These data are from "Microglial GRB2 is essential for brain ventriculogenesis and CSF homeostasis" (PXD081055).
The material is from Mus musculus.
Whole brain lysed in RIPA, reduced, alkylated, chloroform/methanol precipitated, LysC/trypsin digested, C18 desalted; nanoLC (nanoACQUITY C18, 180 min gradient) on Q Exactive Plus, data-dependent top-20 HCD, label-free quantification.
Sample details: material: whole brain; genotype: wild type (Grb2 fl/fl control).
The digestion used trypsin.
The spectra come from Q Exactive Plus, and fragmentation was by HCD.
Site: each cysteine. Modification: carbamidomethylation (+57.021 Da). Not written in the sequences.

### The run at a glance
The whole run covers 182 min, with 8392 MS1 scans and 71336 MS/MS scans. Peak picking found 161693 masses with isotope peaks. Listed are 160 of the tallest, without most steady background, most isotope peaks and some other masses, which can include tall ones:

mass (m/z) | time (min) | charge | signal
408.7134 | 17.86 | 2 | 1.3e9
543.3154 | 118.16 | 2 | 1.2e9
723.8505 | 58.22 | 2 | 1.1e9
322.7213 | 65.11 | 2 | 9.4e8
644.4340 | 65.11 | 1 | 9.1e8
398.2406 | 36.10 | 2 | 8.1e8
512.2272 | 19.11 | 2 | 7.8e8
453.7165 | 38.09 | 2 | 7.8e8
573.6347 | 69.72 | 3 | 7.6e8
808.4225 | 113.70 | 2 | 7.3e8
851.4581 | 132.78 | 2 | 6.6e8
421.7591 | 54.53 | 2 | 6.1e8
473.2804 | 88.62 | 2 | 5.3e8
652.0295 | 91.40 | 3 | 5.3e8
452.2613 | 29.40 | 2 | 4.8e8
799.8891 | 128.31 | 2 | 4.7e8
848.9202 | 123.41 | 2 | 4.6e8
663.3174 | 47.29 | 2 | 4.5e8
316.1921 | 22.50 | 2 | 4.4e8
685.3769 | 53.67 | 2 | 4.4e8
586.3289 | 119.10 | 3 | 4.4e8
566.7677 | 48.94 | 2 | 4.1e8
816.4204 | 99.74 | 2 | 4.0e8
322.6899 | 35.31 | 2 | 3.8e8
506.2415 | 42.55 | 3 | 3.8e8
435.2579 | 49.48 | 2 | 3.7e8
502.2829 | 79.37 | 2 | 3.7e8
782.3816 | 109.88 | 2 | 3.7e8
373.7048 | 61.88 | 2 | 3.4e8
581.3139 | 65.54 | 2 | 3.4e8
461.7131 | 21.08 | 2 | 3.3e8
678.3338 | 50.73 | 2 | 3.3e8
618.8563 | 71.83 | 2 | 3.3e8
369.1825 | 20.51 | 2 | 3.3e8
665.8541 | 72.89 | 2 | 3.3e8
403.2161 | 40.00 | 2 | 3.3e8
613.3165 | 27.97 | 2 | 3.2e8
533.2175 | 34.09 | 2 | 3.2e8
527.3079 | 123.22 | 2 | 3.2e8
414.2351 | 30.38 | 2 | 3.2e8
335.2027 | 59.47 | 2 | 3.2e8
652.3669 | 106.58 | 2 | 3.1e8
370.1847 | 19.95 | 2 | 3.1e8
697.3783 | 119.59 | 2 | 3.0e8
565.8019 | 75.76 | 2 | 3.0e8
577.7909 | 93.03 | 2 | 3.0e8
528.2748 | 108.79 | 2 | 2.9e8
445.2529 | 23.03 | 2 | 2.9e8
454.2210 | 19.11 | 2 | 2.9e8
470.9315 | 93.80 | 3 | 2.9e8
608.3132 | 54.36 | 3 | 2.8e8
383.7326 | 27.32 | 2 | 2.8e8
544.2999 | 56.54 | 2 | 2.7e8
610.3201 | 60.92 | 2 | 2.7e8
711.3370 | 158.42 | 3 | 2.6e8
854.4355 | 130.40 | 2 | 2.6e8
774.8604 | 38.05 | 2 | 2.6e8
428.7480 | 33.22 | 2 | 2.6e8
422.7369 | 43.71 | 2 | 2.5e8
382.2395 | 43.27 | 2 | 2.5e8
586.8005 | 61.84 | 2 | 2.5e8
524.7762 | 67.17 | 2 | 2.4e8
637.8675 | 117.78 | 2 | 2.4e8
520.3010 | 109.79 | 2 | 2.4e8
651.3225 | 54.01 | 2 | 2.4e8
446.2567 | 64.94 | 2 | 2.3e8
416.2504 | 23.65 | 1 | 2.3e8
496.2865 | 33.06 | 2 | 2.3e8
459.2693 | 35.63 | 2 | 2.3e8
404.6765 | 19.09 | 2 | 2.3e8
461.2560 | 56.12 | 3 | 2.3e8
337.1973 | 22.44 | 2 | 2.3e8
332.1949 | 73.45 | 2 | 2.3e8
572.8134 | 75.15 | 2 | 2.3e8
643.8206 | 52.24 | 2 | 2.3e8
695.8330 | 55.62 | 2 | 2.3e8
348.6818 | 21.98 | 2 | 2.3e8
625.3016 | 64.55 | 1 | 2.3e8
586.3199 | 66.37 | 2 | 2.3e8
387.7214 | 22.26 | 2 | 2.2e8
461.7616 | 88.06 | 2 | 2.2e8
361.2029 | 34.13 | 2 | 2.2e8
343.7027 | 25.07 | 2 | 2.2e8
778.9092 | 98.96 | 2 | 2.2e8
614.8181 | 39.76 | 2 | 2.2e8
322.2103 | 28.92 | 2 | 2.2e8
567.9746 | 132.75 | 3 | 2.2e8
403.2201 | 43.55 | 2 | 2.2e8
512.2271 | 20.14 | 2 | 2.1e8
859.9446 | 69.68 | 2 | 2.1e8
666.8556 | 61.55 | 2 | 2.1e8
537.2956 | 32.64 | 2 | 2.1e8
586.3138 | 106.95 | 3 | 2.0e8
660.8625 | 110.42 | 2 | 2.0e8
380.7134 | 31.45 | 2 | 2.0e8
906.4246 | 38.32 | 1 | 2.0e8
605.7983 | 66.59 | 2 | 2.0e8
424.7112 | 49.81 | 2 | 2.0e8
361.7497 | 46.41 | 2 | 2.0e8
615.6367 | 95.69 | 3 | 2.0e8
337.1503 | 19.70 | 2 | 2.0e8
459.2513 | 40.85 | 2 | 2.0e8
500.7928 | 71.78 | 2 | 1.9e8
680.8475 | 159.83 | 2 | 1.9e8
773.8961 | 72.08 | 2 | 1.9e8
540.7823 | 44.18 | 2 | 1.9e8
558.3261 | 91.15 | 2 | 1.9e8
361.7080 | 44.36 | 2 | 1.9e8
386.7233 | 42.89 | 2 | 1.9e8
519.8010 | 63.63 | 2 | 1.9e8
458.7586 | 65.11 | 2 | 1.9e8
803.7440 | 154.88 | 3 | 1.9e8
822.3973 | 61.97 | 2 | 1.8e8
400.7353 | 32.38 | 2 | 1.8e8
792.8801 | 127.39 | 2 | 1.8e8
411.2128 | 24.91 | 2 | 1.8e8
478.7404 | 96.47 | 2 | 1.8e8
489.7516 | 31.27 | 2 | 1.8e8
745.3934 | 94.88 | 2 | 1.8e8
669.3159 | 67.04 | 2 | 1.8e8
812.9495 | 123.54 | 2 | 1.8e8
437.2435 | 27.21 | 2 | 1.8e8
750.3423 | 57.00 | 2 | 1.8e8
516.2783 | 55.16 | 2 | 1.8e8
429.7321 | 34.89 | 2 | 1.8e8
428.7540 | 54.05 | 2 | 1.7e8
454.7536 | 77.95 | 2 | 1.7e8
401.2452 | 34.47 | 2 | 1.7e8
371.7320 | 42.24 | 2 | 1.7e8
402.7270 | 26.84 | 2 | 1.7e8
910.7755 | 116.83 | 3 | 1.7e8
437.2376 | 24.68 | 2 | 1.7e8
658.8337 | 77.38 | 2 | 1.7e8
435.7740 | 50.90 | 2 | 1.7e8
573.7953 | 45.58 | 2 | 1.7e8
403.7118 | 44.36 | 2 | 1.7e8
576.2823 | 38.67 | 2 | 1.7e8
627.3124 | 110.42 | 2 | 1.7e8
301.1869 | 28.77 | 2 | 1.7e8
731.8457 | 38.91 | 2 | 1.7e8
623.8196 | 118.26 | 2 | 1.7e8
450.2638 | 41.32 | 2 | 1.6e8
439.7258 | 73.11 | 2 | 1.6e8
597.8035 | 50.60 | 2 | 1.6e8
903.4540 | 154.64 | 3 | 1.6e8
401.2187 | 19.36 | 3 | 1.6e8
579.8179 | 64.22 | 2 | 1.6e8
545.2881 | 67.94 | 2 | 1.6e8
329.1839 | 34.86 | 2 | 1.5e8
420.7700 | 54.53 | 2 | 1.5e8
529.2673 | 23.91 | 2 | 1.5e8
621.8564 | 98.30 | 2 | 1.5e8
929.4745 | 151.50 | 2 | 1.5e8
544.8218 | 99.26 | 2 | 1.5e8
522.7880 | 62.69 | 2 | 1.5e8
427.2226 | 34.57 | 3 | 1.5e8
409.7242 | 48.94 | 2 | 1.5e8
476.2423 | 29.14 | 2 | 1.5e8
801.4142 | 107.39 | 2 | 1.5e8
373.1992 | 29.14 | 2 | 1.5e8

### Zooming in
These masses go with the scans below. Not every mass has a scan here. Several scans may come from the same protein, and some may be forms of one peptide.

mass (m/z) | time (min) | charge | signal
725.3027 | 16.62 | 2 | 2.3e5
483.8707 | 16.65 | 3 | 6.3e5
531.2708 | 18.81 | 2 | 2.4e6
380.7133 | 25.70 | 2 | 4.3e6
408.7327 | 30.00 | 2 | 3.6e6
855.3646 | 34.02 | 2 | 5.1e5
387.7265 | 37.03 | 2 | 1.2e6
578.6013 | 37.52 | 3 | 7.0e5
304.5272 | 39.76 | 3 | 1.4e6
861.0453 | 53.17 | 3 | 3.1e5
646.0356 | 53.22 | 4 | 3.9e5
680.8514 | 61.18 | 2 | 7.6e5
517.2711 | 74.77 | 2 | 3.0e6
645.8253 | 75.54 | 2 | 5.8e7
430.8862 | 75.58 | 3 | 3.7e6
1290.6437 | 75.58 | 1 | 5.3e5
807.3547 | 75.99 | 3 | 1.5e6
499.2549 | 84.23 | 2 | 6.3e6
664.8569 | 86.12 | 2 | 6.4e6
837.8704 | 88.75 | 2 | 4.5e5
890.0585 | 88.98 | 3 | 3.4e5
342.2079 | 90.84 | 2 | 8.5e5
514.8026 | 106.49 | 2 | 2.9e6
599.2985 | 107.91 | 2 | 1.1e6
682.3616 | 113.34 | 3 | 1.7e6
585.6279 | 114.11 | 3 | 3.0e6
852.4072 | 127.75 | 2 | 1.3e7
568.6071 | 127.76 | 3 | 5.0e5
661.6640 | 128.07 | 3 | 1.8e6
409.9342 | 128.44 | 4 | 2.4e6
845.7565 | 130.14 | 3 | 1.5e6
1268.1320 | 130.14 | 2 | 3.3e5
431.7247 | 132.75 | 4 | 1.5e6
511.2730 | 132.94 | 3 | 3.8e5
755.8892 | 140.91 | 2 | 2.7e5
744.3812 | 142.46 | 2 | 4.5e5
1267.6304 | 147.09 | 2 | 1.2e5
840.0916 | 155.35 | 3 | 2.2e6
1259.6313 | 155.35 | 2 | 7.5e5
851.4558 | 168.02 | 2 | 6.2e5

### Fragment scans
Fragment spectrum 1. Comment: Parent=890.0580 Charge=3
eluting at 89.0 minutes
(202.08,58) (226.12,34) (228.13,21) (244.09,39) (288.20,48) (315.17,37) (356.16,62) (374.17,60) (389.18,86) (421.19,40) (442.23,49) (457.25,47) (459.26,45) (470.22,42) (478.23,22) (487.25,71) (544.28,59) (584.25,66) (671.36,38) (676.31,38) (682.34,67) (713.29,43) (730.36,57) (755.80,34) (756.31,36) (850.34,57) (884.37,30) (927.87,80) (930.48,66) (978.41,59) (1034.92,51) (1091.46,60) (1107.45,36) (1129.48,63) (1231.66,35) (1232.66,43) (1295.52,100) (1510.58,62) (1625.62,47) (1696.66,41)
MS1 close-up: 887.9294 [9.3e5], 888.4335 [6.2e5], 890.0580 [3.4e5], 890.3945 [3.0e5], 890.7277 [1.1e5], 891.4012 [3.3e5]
Identified fragments: [(1295.52, "y10"), (927.87, "y16^2"), (487.25, "b5"), (584.25, "y4"), (1510.58, "y12"), (356.16, "b4-H2O"), (1091.46, "y19^2"), (374.17, "b4"), (978.41, "y7"), (202.08, "int SN"), (850.34, "y6"), (1034.92, "y18^2"), (1625.62, "y13"), (459.26, "a5"), (713.29, "y5"), (470.22, "b5-NH3"), (1696.66, "y14"), (421.19, "y3"), (315.17, "int SNI"), (1107.45, "y8"), (756.31, "y12^2 13C"), (755.80, "y12^2"), (884.37, "y15^2"), (228.13, "int NI")]
Possible identities:
* TASNIIDVSAADSQGMEQHEYMDR	confident, 99%

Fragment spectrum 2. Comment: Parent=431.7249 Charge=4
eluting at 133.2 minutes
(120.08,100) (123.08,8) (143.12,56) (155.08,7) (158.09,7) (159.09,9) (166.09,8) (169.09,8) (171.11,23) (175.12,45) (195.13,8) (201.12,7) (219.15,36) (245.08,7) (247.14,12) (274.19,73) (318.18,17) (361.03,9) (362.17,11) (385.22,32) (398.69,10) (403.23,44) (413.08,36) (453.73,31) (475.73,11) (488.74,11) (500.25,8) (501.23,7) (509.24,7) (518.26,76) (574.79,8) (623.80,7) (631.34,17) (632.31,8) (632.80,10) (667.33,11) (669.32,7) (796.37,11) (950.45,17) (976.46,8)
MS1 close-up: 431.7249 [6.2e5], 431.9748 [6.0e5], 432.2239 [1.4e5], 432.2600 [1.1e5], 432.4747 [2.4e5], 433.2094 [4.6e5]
Identified fragments: [(120.08, "Imm-F"), (518.26, "y4"), (274.19, "y2"), (143.12, "a2"), (175.12, "y1"), (403.23, "y3"), (219.15, "int VF-CO"), (385.22, "y3-H2O"), (171.11, "b2"), (318.18, "b3"), (631.34, "y5"), (247.14, "int VF"), (362.17, "int FVD"), (500.25, "y4-H2O"), (245.08, "int DE"), (201.12, "int TV"), (501.23, "y4-NH3"), (158.09, "y1-NH3")]
Possible identities:
* AVFVDLEPTVIDEVR with a sodium ion in place of a proton (+21.982 Da) (unlocalised)	probable, 90%

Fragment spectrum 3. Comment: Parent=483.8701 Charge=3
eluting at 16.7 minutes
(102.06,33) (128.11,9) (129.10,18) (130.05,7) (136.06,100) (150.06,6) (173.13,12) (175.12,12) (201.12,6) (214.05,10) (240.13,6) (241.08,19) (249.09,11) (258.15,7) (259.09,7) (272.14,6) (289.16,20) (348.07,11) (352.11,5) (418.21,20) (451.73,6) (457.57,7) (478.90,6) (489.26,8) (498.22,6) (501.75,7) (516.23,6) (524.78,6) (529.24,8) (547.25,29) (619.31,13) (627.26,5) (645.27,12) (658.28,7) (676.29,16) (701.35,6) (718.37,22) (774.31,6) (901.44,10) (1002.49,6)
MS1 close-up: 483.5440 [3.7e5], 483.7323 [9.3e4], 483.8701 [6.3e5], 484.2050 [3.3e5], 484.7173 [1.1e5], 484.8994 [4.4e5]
Identified fragments: [(102.06, "Imm-E"), (547.25, "y4"), (418.21, "y3"), (289.16, "y2"), (676.29, "y5"), (645.27, "b5"), (175.12, "y1"), (529.24, "y4-H2O"), (658.28, "y5-H2O"), (258.15, "b2"), (240.13, "b2-H2O"), (498.22, "b4-H2O"), (774.31, "b6"), (516.23, "b4"), (272.14, "y2-NH3"), (627.26, "b5-H2O")]
Possible identities:
* KEEEEEEEENR	confident, 99%

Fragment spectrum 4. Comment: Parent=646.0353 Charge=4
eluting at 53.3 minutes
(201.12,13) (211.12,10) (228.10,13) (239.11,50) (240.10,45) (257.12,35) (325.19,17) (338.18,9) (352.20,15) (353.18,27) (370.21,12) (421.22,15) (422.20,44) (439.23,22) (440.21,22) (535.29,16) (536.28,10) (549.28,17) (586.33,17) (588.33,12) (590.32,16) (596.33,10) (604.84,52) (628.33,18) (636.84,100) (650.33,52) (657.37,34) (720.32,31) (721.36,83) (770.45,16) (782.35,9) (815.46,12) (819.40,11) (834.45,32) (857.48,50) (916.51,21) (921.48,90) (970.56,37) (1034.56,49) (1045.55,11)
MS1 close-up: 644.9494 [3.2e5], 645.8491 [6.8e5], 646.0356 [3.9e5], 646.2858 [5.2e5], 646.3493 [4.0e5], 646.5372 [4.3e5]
Identified fragments: [(239.11, "b2"), (720.32, "y7"), (439.23, "b4"), (421.22, "b4-H2O"), (819.40, "y8"), (211.12, "a2"), (536.28, "b5"), (782.35, "b7"), (338.18, "b3")]
Possible identities:
* THVTPMDEEENEVNHVSGGQESR	probable, 90%
Likely interfering peptide: QQISLATQM[+15.9949]VR (2+), giving b2 257.12, b3 370.21, y4 549.28, y5 650.33, y6 721.36, y7 834.45, y8 921.48, y9 1034.56

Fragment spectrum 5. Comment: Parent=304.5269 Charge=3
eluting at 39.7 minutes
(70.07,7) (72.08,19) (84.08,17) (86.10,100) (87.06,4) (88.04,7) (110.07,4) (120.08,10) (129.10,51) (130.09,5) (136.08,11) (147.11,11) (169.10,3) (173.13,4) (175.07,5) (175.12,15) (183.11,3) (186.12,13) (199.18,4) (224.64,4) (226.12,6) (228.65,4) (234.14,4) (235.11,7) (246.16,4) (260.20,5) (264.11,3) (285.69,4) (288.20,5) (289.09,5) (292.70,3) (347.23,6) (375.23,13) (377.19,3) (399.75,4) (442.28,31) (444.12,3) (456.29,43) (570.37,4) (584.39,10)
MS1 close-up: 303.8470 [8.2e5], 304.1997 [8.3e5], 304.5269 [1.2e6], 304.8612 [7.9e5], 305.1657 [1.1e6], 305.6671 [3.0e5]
Identified fragments: [(86.10, "Imm-L/I"), (442.28, "y4"), (84.08, "Imm-K-NH3"), (175.12, "y1"), (88.04, "Imm-D"), (70.07, "Imm-P"), (288.20, "y2"), (570.37, "y5"), (199.18, "a2"), (285.69, "y5^2"), (399.75, "y7^2")]
Possible identities:
* LLDKPGLR	confident, 99%

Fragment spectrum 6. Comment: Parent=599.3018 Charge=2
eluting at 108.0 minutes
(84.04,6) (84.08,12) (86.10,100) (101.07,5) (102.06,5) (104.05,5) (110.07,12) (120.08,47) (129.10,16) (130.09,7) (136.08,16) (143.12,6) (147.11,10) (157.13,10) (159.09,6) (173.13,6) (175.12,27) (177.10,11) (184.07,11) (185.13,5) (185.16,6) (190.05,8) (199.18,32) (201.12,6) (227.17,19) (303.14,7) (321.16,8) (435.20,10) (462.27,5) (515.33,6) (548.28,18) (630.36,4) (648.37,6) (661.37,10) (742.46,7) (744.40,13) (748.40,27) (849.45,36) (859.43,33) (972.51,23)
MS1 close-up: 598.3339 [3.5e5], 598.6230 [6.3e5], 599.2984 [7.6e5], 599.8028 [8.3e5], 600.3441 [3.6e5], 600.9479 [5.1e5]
Identified fragments: [(86.10, "Imm-L/I"), (120.08, "Imm-F"), (849.45, "y7"), (199.18, "int LL-CO"), (748.40, "y6"), (175.12, "y1"), (227.17, "int LL"), (548.28, "y4"), (184.07, "b3-H2O"), (435.20, "y3"), (661.37, "y5"), (201.12, "int SL"), (84.04, "Imm-E-H2O"), (173.13, "int SL-CO"), (102.06, "Imm-E"), (104.05, "Imm-M")]
Possible identities:
* GSGFTSLLMER	confident, 99%

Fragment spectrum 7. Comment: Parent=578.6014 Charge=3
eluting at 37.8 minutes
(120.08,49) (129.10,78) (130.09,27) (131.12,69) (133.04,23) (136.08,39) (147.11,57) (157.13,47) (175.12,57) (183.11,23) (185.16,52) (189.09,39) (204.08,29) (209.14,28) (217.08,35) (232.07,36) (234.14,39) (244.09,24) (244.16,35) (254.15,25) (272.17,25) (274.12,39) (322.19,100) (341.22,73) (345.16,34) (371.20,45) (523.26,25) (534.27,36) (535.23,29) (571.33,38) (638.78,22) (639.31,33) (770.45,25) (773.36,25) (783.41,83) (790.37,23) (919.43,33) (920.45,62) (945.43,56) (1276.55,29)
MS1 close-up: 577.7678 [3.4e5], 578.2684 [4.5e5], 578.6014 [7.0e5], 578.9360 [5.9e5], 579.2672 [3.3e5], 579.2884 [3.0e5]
Identified fragments: [(129.10, "y1-H2O"), (147.11, "y1"), (371.20, "y3"), (234.14, "y2"), (274.12, "b2"), (136.08, "Imm-Y"), (534.27, "y4"), (345.16, "b3"), (919.43, "y7"), (1276.55, "y11"), (130.09, "y1-NH3"), (773.36, "y6-NH3"), (133.04, "Imm-C(cam)"), (790.37, "y6"), (638.78, "y11^2")]
Possible identities:
* LCALDGGQEQQYHSK	confident, 99%

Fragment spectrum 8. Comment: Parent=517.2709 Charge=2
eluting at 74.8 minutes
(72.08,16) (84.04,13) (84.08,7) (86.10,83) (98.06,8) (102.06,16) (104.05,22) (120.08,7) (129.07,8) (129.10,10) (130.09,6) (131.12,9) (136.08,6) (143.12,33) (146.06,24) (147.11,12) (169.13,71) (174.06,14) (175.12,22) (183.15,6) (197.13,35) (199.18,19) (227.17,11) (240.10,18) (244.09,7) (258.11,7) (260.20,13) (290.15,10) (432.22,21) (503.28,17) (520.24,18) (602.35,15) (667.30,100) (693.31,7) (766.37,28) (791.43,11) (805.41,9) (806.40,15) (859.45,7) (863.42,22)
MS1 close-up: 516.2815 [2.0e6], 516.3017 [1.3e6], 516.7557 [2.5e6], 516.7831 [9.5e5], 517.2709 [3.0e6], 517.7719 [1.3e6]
Identified fragments: [(667.30, "y5"), (86.10, "Imm-L/I"), (169.13, "int PV-CO"), (197.13, "int PV"), (143.12, "a2"), (766.37, "y6"), (863.42, "y7"), (175.12, "y1"), (432.22, "y7^2"), (520.24, "y4"), (102.06, "Imm-E"), (72.08, "Imm-V"), (84.04, "Imm-E-H2O"), (290.15, "y2"), (120.08, "Imm-F")]
Possible identities:
* GIPVFTEDR	confident, 99%

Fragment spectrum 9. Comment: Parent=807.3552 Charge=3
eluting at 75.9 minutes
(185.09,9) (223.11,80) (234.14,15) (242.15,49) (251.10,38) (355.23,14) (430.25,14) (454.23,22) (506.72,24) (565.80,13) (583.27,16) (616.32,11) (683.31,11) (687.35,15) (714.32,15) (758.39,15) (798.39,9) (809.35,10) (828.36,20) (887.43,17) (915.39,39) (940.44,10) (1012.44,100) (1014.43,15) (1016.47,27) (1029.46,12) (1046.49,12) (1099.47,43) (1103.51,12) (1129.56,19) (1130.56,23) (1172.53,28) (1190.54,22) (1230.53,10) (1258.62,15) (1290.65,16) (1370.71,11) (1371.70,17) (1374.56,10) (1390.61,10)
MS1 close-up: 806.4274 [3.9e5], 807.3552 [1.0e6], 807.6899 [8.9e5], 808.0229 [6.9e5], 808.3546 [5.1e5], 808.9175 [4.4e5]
Identified fragments: [(1012.44, "y9"), (223.11, "a2"), (1099.47, "y10"), (915.39, "y8"), (251.10, "b2"), (1172.53, "b12-H2O"), (506.72, "y9^2"), (454.23, "y4"), (1190.54, "b12"), (828.36, "y7"), (583.27, "y5"), (714.32, "y6"), (234.14, "y2"), (1046.49, "b10"), (1029.46, "b10-NH3"), (1103.51, "b11"), (1374.56, "y13"), (1390.61, "b14-H2O"), (185.09, "int SP")]
Possible identities:
* SYIGSNHSSLGSMSPSNMEGYSK	confident, 99%

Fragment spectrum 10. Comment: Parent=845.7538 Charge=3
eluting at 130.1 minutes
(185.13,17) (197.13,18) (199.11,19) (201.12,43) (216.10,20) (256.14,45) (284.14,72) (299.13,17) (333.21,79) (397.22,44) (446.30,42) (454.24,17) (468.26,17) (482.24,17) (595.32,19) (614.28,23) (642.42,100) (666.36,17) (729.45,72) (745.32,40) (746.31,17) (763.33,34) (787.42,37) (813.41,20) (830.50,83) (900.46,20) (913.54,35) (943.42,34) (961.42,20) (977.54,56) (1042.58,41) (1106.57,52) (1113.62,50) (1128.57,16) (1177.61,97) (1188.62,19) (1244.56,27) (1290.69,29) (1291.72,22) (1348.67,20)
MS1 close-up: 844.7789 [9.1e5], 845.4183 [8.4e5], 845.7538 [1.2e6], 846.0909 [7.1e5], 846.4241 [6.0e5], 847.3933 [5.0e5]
Identified fragments: [(642.42, "y6"), (1177.61, "y11"), (830.50, "y8"), (333.21, "y3"), (284.14, "int PW"), (729.45, "y7"), (977.54, "y9"), (1106.57, "y10"), (1113.62, "y11-CH4SO"), (256.14, "int PW-CO"), (397.22, "int PWL"), (201.12, "b2"), (446.30, "y4"), (1042.58, "y10-CH4SO"), (745.32, "b7-H2O"), (787.42, "y14^2"), (913.54, "y9-CH4SO"), (763.33, "b7"), (943.42, "b9-H2O"), (1290.69, "y12"), (1244.56, "b11"), (216.10, "int SQ"), (961.42, "b9"), (595.32, "int PTPWL"), (199.11, "int PT"), (197.13, "int PV"), (482.24, "int PTPW"), (468.26, "int PWLA"), (666.36, "int PTPWLA"), (185.13, "int LA")]
Possible identities:
* LSDSQTMPTPWLAEM[+15.9949]TSPVISVK with an M+1 precursor	confident, 99%

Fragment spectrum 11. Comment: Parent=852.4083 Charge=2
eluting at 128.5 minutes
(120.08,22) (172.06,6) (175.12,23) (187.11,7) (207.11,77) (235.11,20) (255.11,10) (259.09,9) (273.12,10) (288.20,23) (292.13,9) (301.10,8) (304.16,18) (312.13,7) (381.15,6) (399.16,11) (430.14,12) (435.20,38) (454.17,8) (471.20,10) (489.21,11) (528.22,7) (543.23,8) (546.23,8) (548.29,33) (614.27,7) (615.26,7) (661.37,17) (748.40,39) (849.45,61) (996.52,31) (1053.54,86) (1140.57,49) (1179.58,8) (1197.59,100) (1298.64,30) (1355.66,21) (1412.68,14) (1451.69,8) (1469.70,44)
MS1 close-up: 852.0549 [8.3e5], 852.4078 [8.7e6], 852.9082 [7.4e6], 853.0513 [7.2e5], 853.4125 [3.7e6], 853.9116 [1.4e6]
Against scan 6, this peptide measures about 506.21 Da heavier. Shared peaks include that scan's y1, y3, y4, y5, y6 and y7.
Identified fragments: [(1197.59, "y11"), (1053.54, "y9"), (207.11, "a2"), (849.45, "y7"), (1140.57, "y10"), (1469.70, "y15"), (748.40, "y6"), (435.20, "y3"), (548.29, "y4"), (996.52, "y8"), (1298.64, "y12"), (175.12, "y1"), (120.08, "Imm-F"), (1355.66, "y13"), (235.11, "b2"), (304.16, "y2"), (661.37, "y5"), (1412.68, "y14"), (489.21, "b6-H2O"), (273.12, "int GGGT"), (292.13, "b3"), (546.23, "b7-H2O"), (1179.58, "y11-H2O"), (1451.69, "y15-H2O")]
Possible identities:
* SFGGGTGSGFTSLLMER	confident, 99%

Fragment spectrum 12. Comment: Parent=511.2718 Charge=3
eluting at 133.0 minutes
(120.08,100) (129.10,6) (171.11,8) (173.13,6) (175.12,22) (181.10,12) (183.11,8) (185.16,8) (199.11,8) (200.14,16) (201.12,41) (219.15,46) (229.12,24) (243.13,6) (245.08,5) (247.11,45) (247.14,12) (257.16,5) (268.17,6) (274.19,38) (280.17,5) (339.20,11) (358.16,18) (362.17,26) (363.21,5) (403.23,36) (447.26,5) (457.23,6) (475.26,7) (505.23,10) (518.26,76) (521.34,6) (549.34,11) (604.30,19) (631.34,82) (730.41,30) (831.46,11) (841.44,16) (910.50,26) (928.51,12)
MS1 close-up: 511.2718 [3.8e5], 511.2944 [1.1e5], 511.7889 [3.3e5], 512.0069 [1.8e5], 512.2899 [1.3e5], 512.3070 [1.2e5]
Against scan 2, this peptide measures about 192.08 Da lighter. Recurring here: that scan's y1, y2, y3, y4 and y5.
Identified fragments: [(120.08, "Imm-F"), (631.34, "y5"), (518.26, "y4"), (219.15, "a2"), (201.12, "int TV"), (274.19, "y2"), (403.23, "y3"), (730.41, "y6"), (362.17, "b3"), (910.50, "y8-H2O"), (229.12, "int DL"), (175.12, "y1"), (604.30, "b5"), (358.16, "int DLE"), (928.51, "y8"), (247.14, "b2"), (181.10, "int PT-H2O"), (831.46, "y7"), (183.11, "int TV-H2O"), (171.11, "int PT-CO"), (199.11, "int PT"), (475.26, "b4"), (457.23, "int VDLE"), (243.13, "int LE"), (173.13, "int TV-CO"), (257.16, "y2-NH3"), (447.26, "a4"), (245.08, "int DE")]
Possible identities:
* FVDLEPTVIDEVR	confident, 99%

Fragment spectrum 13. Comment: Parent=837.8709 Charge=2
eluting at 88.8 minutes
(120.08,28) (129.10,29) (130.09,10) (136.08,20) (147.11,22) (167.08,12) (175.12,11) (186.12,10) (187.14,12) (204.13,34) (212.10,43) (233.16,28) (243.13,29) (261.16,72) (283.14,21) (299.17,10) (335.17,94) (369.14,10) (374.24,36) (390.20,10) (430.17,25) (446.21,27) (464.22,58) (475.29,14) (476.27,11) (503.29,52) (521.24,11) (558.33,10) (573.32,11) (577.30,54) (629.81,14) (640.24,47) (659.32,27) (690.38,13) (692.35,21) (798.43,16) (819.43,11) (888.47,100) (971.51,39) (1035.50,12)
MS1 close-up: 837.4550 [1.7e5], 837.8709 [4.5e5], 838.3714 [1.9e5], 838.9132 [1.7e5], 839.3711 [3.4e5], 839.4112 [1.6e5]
Identified fragments: [(888.47, "y8"), (640.24, "b6"), (129.10, "y1-H2O"), (659.32, "y12^2"), (430.17, "int PNAM[+15.9949]"), (147.11, "y1"), (692.35, "y6"), (283.14, "int PNA"), (1035.50, "y9"), (476.27, "y4"), (130.09, "y1-NH3")]
Possible identities:
* [-17.0265]-QDMPNAM[+15.9949]PVSELTDK	probable, 90%

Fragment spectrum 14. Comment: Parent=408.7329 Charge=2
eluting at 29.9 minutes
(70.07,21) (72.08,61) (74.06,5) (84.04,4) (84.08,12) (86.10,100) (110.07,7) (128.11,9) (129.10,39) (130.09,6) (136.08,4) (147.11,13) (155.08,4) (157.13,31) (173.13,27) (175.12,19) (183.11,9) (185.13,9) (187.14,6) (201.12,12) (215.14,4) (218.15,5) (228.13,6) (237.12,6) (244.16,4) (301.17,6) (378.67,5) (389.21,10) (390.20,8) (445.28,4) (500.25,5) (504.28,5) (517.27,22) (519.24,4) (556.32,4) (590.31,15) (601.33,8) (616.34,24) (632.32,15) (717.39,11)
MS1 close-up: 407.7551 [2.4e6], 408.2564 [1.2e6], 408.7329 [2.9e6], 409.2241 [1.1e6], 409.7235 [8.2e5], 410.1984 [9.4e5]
Identified fragments: [(72.08, "Imm-V"), (173.13, "a2"), (616.34, "y5"), (517.27, "y4"), (175.12, "y1"), (201.12, "b2"), (717.39, "y6"), (389.21, "y3"), (183.11, "b2-H2O"), (74.06, "Imm-T"), (500.25, "y4-NH3"), (84.04, "Imm-Q-NH3")]
Possible identities:
* VTVQVDR	confident, 99%

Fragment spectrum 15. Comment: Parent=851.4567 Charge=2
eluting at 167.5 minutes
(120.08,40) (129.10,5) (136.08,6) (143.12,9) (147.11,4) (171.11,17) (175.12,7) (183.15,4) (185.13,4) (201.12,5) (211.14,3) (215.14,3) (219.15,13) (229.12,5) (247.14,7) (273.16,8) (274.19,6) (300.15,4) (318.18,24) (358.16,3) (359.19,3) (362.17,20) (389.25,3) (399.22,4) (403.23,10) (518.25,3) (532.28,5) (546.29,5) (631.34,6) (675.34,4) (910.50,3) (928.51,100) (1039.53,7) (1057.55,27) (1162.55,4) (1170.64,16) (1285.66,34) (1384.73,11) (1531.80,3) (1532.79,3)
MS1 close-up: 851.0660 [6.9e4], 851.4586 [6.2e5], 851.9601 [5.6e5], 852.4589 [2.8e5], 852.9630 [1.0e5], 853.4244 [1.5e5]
Against scan 2, this peptide measures about 21.97 Da lighter. Shared peaks include scan 2's b2, b3, y1, y2, y3 and y5.
Identified fragments: [(928.51, "y8"), (120.08, "Imm-F"), (1285.66, "y11"), (1057.55, "y9"), (318.18, "b3"), (362.17, "int FVD"), (171.11, "b2"), (1170.64, "y10"), (219.15, "int VF-CO"), (1384.73, "y12"), (403.23, "y3"), (143.12, "a2"), (175.12, "y1"), (247.14, "int VF"), (1039.53, "y9-H2O"), (274.19, "y2"), (631.34, "y5"), (229.12, "int DL"), (532.28, "b5"), (201.12, "int TV"), (358.16, "int DLE"), (1532.79, "y13 13C"), (910.50, "y8-H2O"), (1531.80, "y13")]
Possible identities:
* AVFVDLEPTVIDEVR	confident, 99%

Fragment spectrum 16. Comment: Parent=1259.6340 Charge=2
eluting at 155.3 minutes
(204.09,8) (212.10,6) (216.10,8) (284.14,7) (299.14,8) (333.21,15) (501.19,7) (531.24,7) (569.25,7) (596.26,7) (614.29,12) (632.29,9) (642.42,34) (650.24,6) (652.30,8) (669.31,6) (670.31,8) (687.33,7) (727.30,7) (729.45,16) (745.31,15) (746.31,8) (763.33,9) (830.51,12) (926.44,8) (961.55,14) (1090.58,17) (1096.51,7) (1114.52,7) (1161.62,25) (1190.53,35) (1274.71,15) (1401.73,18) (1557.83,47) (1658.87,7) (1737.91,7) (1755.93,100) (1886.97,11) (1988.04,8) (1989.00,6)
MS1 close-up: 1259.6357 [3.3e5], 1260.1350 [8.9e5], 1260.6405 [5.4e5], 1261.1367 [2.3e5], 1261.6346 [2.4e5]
Identified fragments: [(1755.93, "y16"), (1557.83, "y14"), (642.42, "y6"), (1161.62, "y11"), (1090.58, "y10"), (729.45, "y7"), (333.21, "y3"), (745.31, "b7-H2O"), (1274.71, "y12"), (961.55, "y9"), (614.29, "b6-H2O"), (830.51, "y8"), (1886.97, "y17"), (632.29, "b6"), (763.33, "b7"), (216.10, "int SQ"), (746.31, "b7-NH3"), (1988.04, "y18"), (531.24, "b5"), (1737.91, "y16-H2O"), (1658.87, "y15")]
Possible identities:
* LSDSQTMPTPWLAEMTSPVISVK	confident, 99%

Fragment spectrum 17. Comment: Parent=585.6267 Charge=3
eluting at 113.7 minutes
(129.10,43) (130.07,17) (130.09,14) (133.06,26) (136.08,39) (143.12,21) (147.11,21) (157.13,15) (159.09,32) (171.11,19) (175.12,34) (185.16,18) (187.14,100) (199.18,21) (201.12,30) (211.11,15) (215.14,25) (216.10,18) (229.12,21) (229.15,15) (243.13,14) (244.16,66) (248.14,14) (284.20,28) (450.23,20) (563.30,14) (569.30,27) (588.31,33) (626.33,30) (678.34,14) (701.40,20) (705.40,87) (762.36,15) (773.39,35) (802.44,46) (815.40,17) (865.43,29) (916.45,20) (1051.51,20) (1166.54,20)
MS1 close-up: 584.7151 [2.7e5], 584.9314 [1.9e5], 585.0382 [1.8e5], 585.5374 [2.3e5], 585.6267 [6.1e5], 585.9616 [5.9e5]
Identified fragments: [(187.14, "a2"), (705.40, "y7"), (159.09, "Imm-W"), (865.43, "y8"), (215.14, "b2"), (1051.51, "y9"), (1166.54, "y10"), (762.36, "y13-NH3^2")]
Possible identities:
* TIQFVDWCPTGFKVG	probable, 85%

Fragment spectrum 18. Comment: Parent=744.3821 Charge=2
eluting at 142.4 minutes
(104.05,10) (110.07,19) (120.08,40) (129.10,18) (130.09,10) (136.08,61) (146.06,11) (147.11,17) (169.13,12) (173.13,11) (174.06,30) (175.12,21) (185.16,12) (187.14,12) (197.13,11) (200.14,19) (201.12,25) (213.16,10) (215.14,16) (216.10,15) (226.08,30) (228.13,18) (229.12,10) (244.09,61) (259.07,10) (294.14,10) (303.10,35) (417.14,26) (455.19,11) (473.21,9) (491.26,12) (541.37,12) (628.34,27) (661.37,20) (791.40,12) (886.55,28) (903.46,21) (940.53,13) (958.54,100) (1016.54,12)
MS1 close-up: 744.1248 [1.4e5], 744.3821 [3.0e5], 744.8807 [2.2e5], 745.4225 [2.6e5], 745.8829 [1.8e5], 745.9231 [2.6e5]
Identified fragments: [(958.54, "y9"), (303.10, "b2"), (174.06, "b1"), (417.14, "b3"), (661.37, "y6"), (228.13, "int GLG"), (129.10, "y1-H2O"), (147.11, "y1"), (940.53, "y9-H2O"), (491.26, "y4"), (146.06, "a1"), (130.09, "y1-NH3"), (104.05, "Imm-M")]
Possible identities:
* [+42.0106]-MENIPTVGLGTWK	confident, 99%

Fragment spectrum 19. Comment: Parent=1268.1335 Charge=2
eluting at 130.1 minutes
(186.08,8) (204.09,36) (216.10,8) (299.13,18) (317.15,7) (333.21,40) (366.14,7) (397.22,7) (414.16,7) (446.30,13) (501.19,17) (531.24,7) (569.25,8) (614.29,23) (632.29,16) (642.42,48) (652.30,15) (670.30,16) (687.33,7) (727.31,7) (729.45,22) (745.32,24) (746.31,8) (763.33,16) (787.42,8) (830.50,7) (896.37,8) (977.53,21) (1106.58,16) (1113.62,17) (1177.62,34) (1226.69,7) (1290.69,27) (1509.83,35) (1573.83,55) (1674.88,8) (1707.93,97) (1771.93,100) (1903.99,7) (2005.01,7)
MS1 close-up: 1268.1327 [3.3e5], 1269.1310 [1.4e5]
Identified fragments: [(1771.93, "y16"), (1707.93, "y16-CH4SO"), (1573.83, "y14"), (642.42, "y6"), (333.21, "y3"), (1509.83, "y14-CH4SO"), (1177.62, "y11"), (1290.69, "y12"), (745.32, "b7-H2O"), (729.45, "y7"), (977.53, "y9"), (299.13, "int SQT-H2O"), (1113.62, "y11-CH4SO"), (1106.58, "y10"), (763.33, "b7"), (632.29, "b6"), (446.30, "y4"), (216.10, "int SQ"), (787.42, "y14^2"), (1674.88, "y15"), (830.50, "y8"), (317.15, "int SQT"), (397.22, "int PWL"), (531.24, "b5")]
Possible identities:
* LSDSQTMPTPWLAEM[+15.9949]TSPVISVK with an M+1 precursor	confident, 99%

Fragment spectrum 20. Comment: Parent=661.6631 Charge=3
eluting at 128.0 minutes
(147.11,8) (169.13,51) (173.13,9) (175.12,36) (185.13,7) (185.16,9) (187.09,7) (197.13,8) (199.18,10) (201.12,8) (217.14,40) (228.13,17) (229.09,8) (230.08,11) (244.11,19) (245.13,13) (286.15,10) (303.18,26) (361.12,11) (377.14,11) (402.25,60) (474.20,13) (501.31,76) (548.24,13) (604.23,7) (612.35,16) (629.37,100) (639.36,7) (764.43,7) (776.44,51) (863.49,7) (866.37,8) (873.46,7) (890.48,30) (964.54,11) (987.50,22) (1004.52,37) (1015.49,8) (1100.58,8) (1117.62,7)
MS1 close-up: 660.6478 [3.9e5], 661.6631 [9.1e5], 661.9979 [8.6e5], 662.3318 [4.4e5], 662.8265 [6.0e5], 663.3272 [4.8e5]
Identified fragments: [(629.37, "y5"), (501.31, "y4"), (402.25, "y3"), (776.44, "y6"), (217.14, "a2"), (1004.52, "y8"), (175.12, "y1"), (890.48, "y7"), (303.18, "y2"), (987.50, "y8-NH3"), (228.13, "int LN"), (612.35, "y5-NH3"), (474.20, "b4"), (245.13, "b2"), (230.08, "int ND"), (377.14, "int NDF"), (361.12, "int MND"), (286.15, "y2-NH3"), (229.09, "int NN"), (1100.58, "y9-NH3"), (866.37, "b8"), (873.46, "y7-NH3"), (185.13, "int AL")]
Possible identities:
* LMNDFSSALNNFQVVQR	confident, 99%

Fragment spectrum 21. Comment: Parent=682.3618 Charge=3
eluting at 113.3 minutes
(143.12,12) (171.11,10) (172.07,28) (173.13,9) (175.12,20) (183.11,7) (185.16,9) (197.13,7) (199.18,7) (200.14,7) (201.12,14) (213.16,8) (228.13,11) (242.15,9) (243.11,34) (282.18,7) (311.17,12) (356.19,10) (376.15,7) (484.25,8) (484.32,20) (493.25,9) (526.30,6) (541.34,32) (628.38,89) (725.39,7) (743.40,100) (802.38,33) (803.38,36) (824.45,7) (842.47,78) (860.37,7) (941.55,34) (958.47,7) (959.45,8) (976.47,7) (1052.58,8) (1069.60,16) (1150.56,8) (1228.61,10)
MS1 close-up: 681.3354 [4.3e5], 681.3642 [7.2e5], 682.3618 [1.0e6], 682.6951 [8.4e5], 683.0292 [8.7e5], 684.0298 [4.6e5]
Identified fragments: [(743.40, "y7"), (628.38, "y6"), (842.47, "y8"), (941.55, "y9"), (243.11, "b3"), (541.34, "y5"), (172.07, "b2"), (484.32, "y4"), (175.12, "y1"), (1069.60, "y10"), (201.12, "int TV"), (228.13, "int VQ"), (356.19, "b4"), (185.16, "int VL-CO"), (242.15, "int LQ"), (173.13, "int TV-CO"), (484.25, "b5"), (213.16, "int VL"), (1052.58, "y10-NH3"), (959.45, "b9-NH3"), (200.14, "int VQ-CO"), (197.13, "int PV"), (183.11, "int TV-H2O"), (976.47, "b9"), (725.39, "y7-H2O"), (860.37, "b8-NH3"), (958.47, "b9-H2O"), (526.30, "y10-H2O^2")]
Possible identities:
* GNALQYETVQVVDSGPVLR	confident, 99%

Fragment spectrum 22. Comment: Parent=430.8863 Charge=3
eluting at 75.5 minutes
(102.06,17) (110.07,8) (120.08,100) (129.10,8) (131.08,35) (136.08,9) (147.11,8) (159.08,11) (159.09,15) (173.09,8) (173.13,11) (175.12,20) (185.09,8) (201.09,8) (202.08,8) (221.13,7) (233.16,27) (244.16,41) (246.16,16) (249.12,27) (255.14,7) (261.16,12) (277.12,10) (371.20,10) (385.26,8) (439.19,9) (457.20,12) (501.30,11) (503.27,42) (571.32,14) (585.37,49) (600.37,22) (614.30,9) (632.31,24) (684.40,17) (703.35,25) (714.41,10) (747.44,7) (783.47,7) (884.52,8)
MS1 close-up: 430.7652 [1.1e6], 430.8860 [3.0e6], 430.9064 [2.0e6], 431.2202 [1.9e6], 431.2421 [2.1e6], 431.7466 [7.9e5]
Identified fragments: [(503.27, "y4"), (703.35, "y6"), (632.31, "y5"), (175.12, "y1"), (102.06, "Imm-E"), (246.16, "y2"), (159.09, "Imm-W"), (457.20, "b5-H2O"), (614.30, "y5-H2O"), (202.08, "b2")]
Possible identities:
* SNTTAIAEAWAR	confident, 99%

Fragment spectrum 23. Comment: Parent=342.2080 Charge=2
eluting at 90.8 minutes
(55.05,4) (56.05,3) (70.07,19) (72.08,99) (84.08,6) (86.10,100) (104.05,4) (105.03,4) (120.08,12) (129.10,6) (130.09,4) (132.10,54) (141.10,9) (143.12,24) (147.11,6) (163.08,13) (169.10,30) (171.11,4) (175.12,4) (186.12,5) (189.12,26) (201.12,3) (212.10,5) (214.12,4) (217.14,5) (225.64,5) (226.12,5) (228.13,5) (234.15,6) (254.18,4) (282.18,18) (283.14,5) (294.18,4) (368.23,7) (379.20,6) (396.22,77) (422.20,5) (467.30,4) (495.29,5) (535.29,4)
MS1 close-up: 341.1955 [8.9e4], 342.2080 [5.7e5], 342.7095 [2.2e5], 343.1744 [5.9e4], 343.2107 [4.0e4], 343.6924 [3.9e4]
Identified fragments: [(86.10, "Imm-L/I"), (169.10, "b2"), (70.07, "Imm-P"), (282.18, "b3"), (141.10, "a2"), (147.11, "y1"), (84.08, "Imm-K-NH3"), (129.10, "y1-H2O"), (254.18, "a3"), (130.09, "y1-NH3")]
Possible identities:
* APLGTPK	possible, 55%

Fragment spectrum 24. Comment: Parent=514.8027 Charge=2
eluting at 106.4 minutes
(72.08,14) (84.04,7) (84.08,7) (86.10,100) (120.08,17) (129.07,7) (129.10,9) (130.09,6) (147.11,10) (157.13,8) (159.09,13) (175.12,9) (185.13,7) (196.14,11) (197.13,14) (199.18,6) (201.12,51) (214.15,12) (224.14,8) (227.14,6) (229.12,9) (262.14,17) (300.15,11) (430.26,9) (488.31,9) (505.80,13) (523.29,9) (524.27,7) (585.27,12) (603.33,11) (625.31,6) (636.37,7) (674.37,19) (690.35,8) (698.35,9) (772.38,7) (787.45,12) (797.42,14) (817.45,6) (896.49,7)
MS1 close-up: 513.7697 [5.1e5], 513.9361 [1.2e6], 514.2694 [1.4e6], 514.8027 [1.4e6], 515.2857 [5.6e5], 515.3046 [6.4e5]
Identified fragments: [(86.10, "Imm-L/I"), (201.12, "int DL-CO"), (674.37, "y6"), (262.14, "y2"), (505.80, "p-H2O^2"), (787.45, "y7"), (214.15, "a2"), (300.15, "int LAD"), (603.33, "y5"), (147.11, "y1"), (229.12, "int DL"), (129.10, "y1-H2O"), (523.29, "b5-H2O"), (488.31, "y4"), (157.13, "int LA-CO"), (224.14, "b2-H2O"), (185.13, "int LA"), (84.08, "Imm-K-NH3"), (636.37, "b6-H2O"), (524.27, "b5-NH3"), (84.04, "Imm-Q-NH3"), (130.09, "y1-NH3")]
Possible identities:
* QLLADLIDK	confident, 99%

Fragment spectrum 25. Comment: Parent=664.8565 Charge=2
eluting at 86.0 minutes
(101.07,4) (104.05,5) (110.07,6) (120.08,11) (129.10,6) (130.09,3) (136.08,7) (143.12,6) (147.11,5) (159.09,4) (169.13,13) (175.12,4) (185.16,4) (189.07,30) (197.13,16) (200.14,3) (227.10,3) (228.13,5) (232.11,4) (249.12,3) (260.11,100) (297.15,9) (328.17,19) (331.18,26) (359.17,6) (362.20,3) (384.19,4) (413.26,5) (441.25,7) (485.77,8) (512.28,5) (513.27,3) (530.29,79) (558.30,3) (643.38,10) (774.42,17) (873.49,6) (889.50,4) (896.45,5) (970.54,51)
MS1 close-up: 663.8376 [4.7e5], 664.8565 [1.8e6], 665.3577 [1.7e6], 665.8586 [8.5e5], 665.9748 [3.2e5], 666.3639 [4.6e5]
Identified fragments: [(260.11, "b3"), (530.29, "y5"), (970.54, "y9"), (189.07, "b2"), (331.18, "a4"), (328.17, "int PVM"), (774.42, "y7"), (197.13, "int VP"), (169.13, "int VP-CO"), (643.38, "y6"), (297.15, "int PAQ"), (485.77, "y9^2"), (441.25, "int PVMI"), (359.17, "b4"), (129.10, "y1-H2O"), (873.49, "y8"), (228.13, "int GAV"), (512.28, "y5-H2O"), (104.05, "Imm-M"), (147.11, "y1"), (101.07, "Imm-Q"), (232.11, "a3"), (384.19, "int PAQS"), (362.20, "y3"), (130.09, "y1-NH3"), (513.27, "y5-NH3")]
Possible identities:
* MGAVPVMIPAQSK	confident, 99%

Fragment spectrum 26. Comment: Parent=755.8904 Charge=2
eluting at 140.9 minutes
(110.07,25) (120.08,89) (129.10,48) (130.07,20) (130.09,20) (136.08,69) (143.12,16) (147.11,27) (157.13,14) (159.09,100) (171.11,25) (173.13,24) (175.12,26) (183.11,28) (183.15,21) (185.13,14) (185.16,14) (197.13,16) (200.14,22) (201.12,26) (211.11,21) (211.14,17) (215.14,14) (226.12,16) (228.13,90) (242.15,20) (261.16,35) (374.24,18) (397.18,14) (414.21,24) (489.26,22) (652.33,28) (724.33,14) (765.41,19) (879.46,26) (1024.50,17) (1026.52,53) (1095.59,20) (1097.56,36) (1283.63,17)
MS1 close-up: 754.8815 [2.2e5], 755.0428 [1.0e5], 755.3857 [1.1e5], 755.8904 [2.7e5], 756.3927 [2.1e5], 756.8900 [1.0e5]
Identified fragments: [(159.09, "Imm-W"), (228.13, "b2"), (120.08, "Imm-F"), (136.08, "Imm-Y"), (1026.52, "y8"), (129.10, "y1-H2O"), (1097.56, "y9"), (261.16, "y2"), (652.33, "y5"), (147.11, "y1"), (879.46, "y7"), (414.21, "b3"), (489.26, "y4"), (200.14, "a2"), (211.11, "b2-NH3"), (130.09, "y1-NH3"), (765.41, "y6"), (374.24, "y3"), (1283.63, "y10"), (397.18, "b3-NH3")]
Possible identities:
* LNWAFNLYDLNK	possible, 50%
* LNWAFNLYDINK	possible, 50%
Leucine and isoleucine cannot be told apart here.

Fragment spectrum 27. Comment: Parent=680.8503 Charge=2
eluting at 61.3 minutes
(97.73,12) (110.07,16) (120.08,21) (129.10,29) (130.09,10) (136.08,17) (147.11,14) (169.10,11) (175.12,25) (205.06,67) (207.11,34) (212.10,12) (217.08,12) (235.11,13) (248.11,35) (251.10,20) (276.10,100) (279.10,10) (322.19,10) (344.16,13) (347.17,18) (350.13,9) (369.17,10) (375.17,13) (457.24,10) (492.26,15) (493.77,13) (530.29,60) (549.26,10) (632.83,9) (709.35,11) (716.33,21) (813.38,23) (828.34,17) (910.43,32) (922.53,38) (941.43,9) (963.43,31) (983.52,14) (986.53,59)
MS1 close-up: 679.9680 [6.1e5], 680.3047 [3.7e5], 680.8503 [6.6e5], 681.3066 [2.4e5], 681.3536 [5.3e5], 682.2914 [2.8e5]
Identified fragments: [(276.10, "b3"), (205.06, "b2"), (530.29, "y5"), (986.53, "y9"), (922.53, "y9-CH4SO"), (248.11, "a3"), (129.10, "y1-H2O"), (347.17, "a4"), (147.11, "y1"), (344.16, "int PVM[+15.9949]"), (375.17, "b4"), (493.77, "y9^2"), (212.10, "b3-CH4SO"), (169.10, "int PA"), (457.24, "int PVM[+15.9949]I"), (130.09, "y1-NH3")]
Possible identities:
* M[+15.9949]GAVPVM[+15.9949]IPAQSK	confident, 99%

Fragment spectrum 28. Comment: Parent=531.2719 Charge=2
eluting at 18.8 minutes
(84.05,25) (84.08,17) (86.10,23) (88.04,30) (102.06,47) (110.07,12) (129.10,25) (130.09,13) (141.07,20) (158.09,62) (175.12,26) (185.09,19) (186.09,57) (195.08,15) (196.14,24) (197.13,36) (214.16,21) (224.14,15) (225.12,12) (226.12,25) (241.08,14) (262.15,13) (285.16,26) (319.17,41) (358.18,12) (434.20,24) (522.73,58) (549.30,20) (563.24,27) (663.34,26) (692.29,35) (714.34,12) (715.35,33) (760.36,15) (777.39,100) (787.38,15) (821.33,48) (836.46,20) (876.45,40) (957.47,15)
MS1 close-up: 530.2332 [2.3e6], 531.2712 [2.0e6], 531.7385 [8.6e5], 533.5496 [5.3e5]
Identified fragments: [(777.39, "y7"), (158.09, "a2"), (186.09, "b2"), (876.45, "y8"), (175.12, "y1"), (285.16, "b3"), (663.34, "y6"), (549.30, "y5"), (760.36, "y7-NH3"), (262.15, "y2")]
Possible identities:
* NAVNNSTVSR	confident, 99%

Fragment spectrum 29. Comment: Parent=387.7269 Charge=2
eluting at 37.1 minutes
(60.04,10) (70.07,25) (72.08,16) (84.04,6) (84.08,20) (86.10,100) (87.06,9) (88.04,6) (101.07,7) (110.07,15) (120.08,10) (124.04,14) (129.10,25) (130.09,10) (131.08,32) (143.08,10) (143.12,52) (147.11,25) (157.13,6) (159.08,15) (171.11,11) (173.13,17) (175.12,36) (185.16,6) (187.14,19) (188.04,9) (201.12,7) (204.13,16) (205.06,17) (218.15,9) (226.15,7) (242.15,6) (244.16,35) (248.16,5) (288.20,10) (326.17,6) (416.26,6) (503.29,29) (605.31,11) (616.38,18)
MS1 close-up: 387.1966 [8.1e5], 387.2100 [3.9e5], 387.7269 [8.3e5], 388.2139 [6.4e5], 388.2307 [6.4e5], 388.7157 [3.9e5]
Identified fragments: [(86.10, "Imm-L/I"), (175.12, "y1"), (244.16, "a3"), (131.08, "a2"), (503.29, "y4"), (616.38, "y5"), (173.13, "int LS-CO"), (159.08, "b2"), (60.04, "a1"), (288.20, "y2"), (201.12, "int LS"), (101.07, "Imm-Q"), (84.04, "Imm-Q-NH3"), (242.15, "int QI"), (416.26, "y3")]
Possible identities:
* SALSQIR	probable, 90%
* LSASQIR	unlikely, 5%
Another sequence also explains some of the peaks.

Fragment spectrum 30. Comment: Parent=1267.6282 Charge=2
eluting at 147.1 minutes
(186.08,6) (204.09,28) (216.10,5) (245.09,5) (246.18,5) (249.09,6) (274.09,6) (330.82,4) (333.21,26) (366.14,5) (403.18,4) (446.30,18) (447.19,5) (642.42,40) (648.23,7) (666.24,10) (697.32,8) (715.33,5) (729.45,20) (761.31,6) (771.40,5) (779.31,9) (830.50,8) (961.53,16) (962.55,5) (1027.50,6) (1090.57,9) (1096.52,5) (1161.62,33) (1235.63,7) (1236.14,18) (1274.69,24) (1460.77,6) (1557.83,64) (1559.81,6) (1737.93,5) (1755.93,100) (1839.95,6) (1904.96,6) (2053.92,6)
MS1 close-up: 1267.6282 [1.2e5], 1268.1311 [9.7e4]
Relative to scan 16, the neutral mass is about 15.99 Da heavier. Recurring here: that scan's y7, y8, y9, y10, y11, y12, y14 and y16. Shifted by that mass: that scan's b7 to 779.31.
Identified fragments: [(1755.93, "y16"), (1557.83, "y14"), (642.42, "y6"), (1161.62, "y11"), (333.21, "y3"), (1274.69, "y12"), (729.45, "y7"), (1236.14, "p-CH4SO^2 13C"), (446.30, "y4"), (961.53, "y9"), (1090.57, "y10"), (779.31, "b7"), (830.50, "y8"), (1235.63, "p-CH4SO^2"), (249.09, "int TM[+15.9949]"), (1460.77, "y13"), (761.31, "b7-H2O"), (1737.93, "y16-H2O"), (245.09, "int M[+15.9949]P"), (216.10, "int SQ"), (246.18, "y2"), (447.19, "int TM[+15.9949]PT"), (403.18, "b4")]
Possible identities:
* LSDSQTM[+15.9949]PTPWLAEMTSPVISVK	confident, 99%

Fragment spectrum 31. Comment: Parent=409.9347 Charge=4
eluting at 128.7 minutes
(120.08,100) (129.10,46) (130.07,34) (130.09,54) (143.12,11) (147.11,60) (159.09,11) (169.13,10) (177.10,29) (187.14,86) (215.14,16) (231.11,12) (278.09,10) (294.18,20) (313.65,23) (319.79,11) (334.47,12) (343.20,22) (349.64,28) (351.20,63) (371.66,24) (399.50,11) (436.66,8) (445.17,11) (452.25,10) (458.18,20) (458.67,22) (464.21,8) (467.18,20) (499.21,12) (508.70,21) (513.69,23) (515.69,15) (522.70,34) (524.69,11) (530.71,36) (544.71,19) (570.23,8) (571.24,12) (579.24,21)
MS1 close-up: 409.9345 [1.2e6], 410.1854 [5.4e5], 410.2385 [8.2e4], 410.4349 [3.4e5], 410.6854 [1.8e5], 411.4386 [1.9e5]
Identified fragments: [(120.08, "Imm-F"), (187.14, "a2"), (351.20, "y3"), (147.11, "y1"), (130.09, "y1-NH3"), (129.10, "y1-H2O"), (343.20, "b3"), (294.18, "y2"), (215.14, "b2"), (515.69, "y8-H2O^2"), (159.09, "Imm-W"), (524.69, "y8^2"), (452.25, "y4")]
Possible identities:
* TIQFVDWCPTGFK with a calcium ion in place of two protons (+37.947 Da) (unlocalised)	probable, 90%

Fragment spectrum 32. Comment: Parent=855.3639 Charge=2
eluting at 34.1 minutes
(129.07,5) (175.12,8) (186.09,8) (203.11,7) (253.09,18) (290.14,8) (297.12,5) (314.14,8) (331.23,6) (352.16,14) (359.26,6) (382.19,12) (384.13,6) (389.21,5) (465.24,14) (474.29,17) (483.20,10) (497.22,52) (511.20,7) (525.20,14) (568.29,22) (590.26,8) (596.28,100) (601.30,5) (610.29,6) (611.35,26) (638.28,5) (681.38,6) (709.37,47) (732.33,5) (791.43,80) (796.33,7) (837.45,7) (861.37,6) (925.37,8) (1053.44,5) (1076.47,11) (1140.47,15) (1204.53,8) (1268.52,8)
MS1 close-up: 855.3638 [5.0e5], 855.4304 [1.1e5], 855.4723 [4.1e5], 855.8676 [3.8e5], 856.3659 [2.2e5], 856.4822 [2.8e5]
Identified fragments: [(1140.47, "y9"), (1076.47, "y9-CH4SO"), (186.09, "b3"), (175.12, "y1"), (1268.52, "y10"), (314.14, "b4"), (1204.53, "y10-CH4SO"), (925.37, "y7"), (290.14, "y2"), (796.33, "y6"), (861.37, "y7-CH4SO"), (389.21, "y3"), (297.12, "b4-NH3"), (129.07, "b2"), (732.33, "y6-CH4SO"), (1053.44, "y8")]
Possible identities:
* GAGQQQSQEM[+15.9949]MEVDR	possible, 45%
* GAGQQQSQEMM[+15.9949]EVDR	possible, 45%
Localization is not certain.

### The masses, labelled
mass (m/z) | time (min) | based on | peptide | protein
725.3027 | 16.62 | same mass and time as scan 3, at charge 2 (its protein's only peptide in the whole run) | KEEEEEEEENR | Fam177a1 (rests on one peptide)
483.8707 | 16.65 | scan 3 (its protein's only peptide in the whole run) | KEEEEEEEENR | Fam177a1 (rests on one peptide)
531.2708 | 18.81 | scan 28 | NAVNNSTVSR | Plxna4
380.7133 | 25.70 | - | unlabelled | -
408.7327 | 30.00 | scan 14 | VTVQVDR | Plxna4
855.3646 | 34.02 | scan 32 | GAGQQQSQEM[+15.9949]MEVDR (site uncertain) | Ppp1r7
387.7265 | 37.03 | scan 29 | SALSQIR | Lamtor1
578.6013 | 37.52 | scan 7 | LCALDGGQEQQYHSK | Cadps2
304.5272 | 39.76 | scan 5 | LLDKPGLR | Akr1e2
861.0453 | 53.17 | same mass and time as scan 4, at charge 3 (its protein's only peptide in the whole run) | THVTPMDEEENEVNHVSGGQESR | Wdr48 (rests on one peptide)
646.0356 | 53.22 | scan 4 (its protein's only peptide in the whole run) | THVTPMDEEENEVNHVSGGQESR | Wdr48 (rests on one peptide)
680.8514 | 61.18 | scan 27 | M[+15.9949]GAVPVM[+15.9949]IPAQSK | Cxadr
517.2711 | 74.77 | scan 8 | GIPVFTEDR | Plxna4
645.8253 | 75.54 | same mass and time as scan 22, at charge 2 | SNTTAIAEAWAR | Tuba1a (or a close relative)
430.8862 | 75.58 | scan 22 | SNTTAIAEAWAR | Tuba1a (or a close relative)
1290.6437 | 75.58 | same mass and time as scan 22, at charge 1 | SNTTAIAEAWAR | Tuba1a (or a close relative)
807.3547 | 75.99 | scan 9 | SYIGSNHSSLGSMSPSNMEGYSK | Cxadr
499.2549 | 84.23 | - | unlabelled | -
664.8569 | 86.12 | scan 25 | MGAVPVMIPAQSK | Cxadr
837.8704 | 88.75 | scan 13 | [-17.0265]-QDMPNAM[+15.9949]PVSELTDK | Arf5
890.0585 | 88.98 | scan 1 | TASNIIDVSAADSQGMEQHEYMDR | Lamtor1
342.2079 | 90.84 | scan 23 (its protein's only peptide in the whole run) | APLGTPK (uncertain) | Ncaph, if the peptide is right (rests on one peptide)
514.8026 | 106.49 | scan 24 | QLLADLIDK | Plxna4
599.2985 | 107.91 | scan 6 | GSGFTSLLMER | Tuba1a (or a close relative)
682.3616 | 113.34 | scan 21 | GNALQYETVQVVDSGPVLR | Plxna4
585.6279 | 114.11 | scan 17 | TIQFVDWCPTGFKVG | Tuba1a (or a close relative)
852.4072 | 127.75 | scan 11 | SFGGGTGSGFTSLLMER | Tuba1a (or a close relative)
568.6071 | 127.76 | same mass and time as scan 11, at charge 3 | SFGGGTGSGFTSLLMER | Tuba1a (or a close relative)
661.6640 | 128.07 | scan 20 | LMNDFSSALNNFQVVQR | Stx12
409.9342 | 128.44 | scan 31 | TIQFVDWCPTGFK, carrying a calcium ion in place of two protons (+37.947 Da) at an undetermined site | Tuba1a (or a close relative)
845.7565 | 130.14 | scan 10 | LSDSQTMPTPWLAEM[+15.9949]TSPVISVK with an M+1 precursor | Cxadr
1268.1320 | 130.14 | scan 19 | LSDSQTMPTPWLAEM[+15.9949]TSPVISVK with an M+1 precursor | Cxadr
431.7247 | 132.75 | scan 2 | AVFVDLEPTVIDEVR plus a sodium ion in place of a proton (+21.982 Da), site not determined | Tuba1a (or a close relative)
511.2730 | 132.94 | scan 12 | FVDLEPTVIDEVR | Tuba1a (or a close relative)
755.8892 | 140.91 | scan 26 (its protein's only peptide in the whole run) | LNWAFNLYDLNK (I or L uncertain) | Kcnip2 (or a close relative) (rests on one peptide)
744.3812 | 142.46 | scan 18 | [+42.0106]-MENIPTVGLGTWK | Akr1e2
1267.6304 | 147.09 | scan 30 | LSDSQTM[+15.9949]PTPWLAEMTSPVISVK | Cxadr
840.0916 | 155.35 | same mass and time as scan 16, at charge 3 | LSDSQTMPTPWLAEMTSPVISVK | Cxadr
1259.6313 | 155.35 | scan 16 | LSDSQTMPTPWLAEMTSPVISVK | Cxadr
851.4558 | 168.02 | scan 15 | AVFVDLEPTVIDEVR | Tuba1a (or a close relative)

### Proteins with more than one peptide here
- Scans 1 and 29: 2 peptides of Ragulator complex protein LAMTOR1 (Lamtor1, Q9CQ22). These scans cover residues 61-84 and 141-147 of its 161 residues.
- Scans 2, 6, 11, 12, 15, 17, 22 and 31: 7 peptides of Tubulin alpha-1A chain (Tuba1a, P68369). These scans cover residues 65-79, 140-156, 340-354 and 379-390 of its 451 residues. Each could also come from a close relative.
- Scans 5 and 18: 2 peptides of 1,5-anhydro-D-fructose reductase (Akr1e2, Q9DCT1). These scans cover residues 1-13 and 161-168 of its 301 residues.
- Scans 8, 14, 21, 24 and 28: 5 peptides of Plexin-A4 (Plxna4, Q80UG2). These scans cover residues 420-428, 464-482, 1018-1024, 1406-1414 and 1605-1614 of its 1893 residues.
- Scans 9, 10, 16, 19, 25, 27 and 30: 3 peptides of Coxsackievirus and adenovirus receptor homolog (Cxadr, P97792). These scans cover residues 178-200, 293-315 and 348-360 of its 365 residues.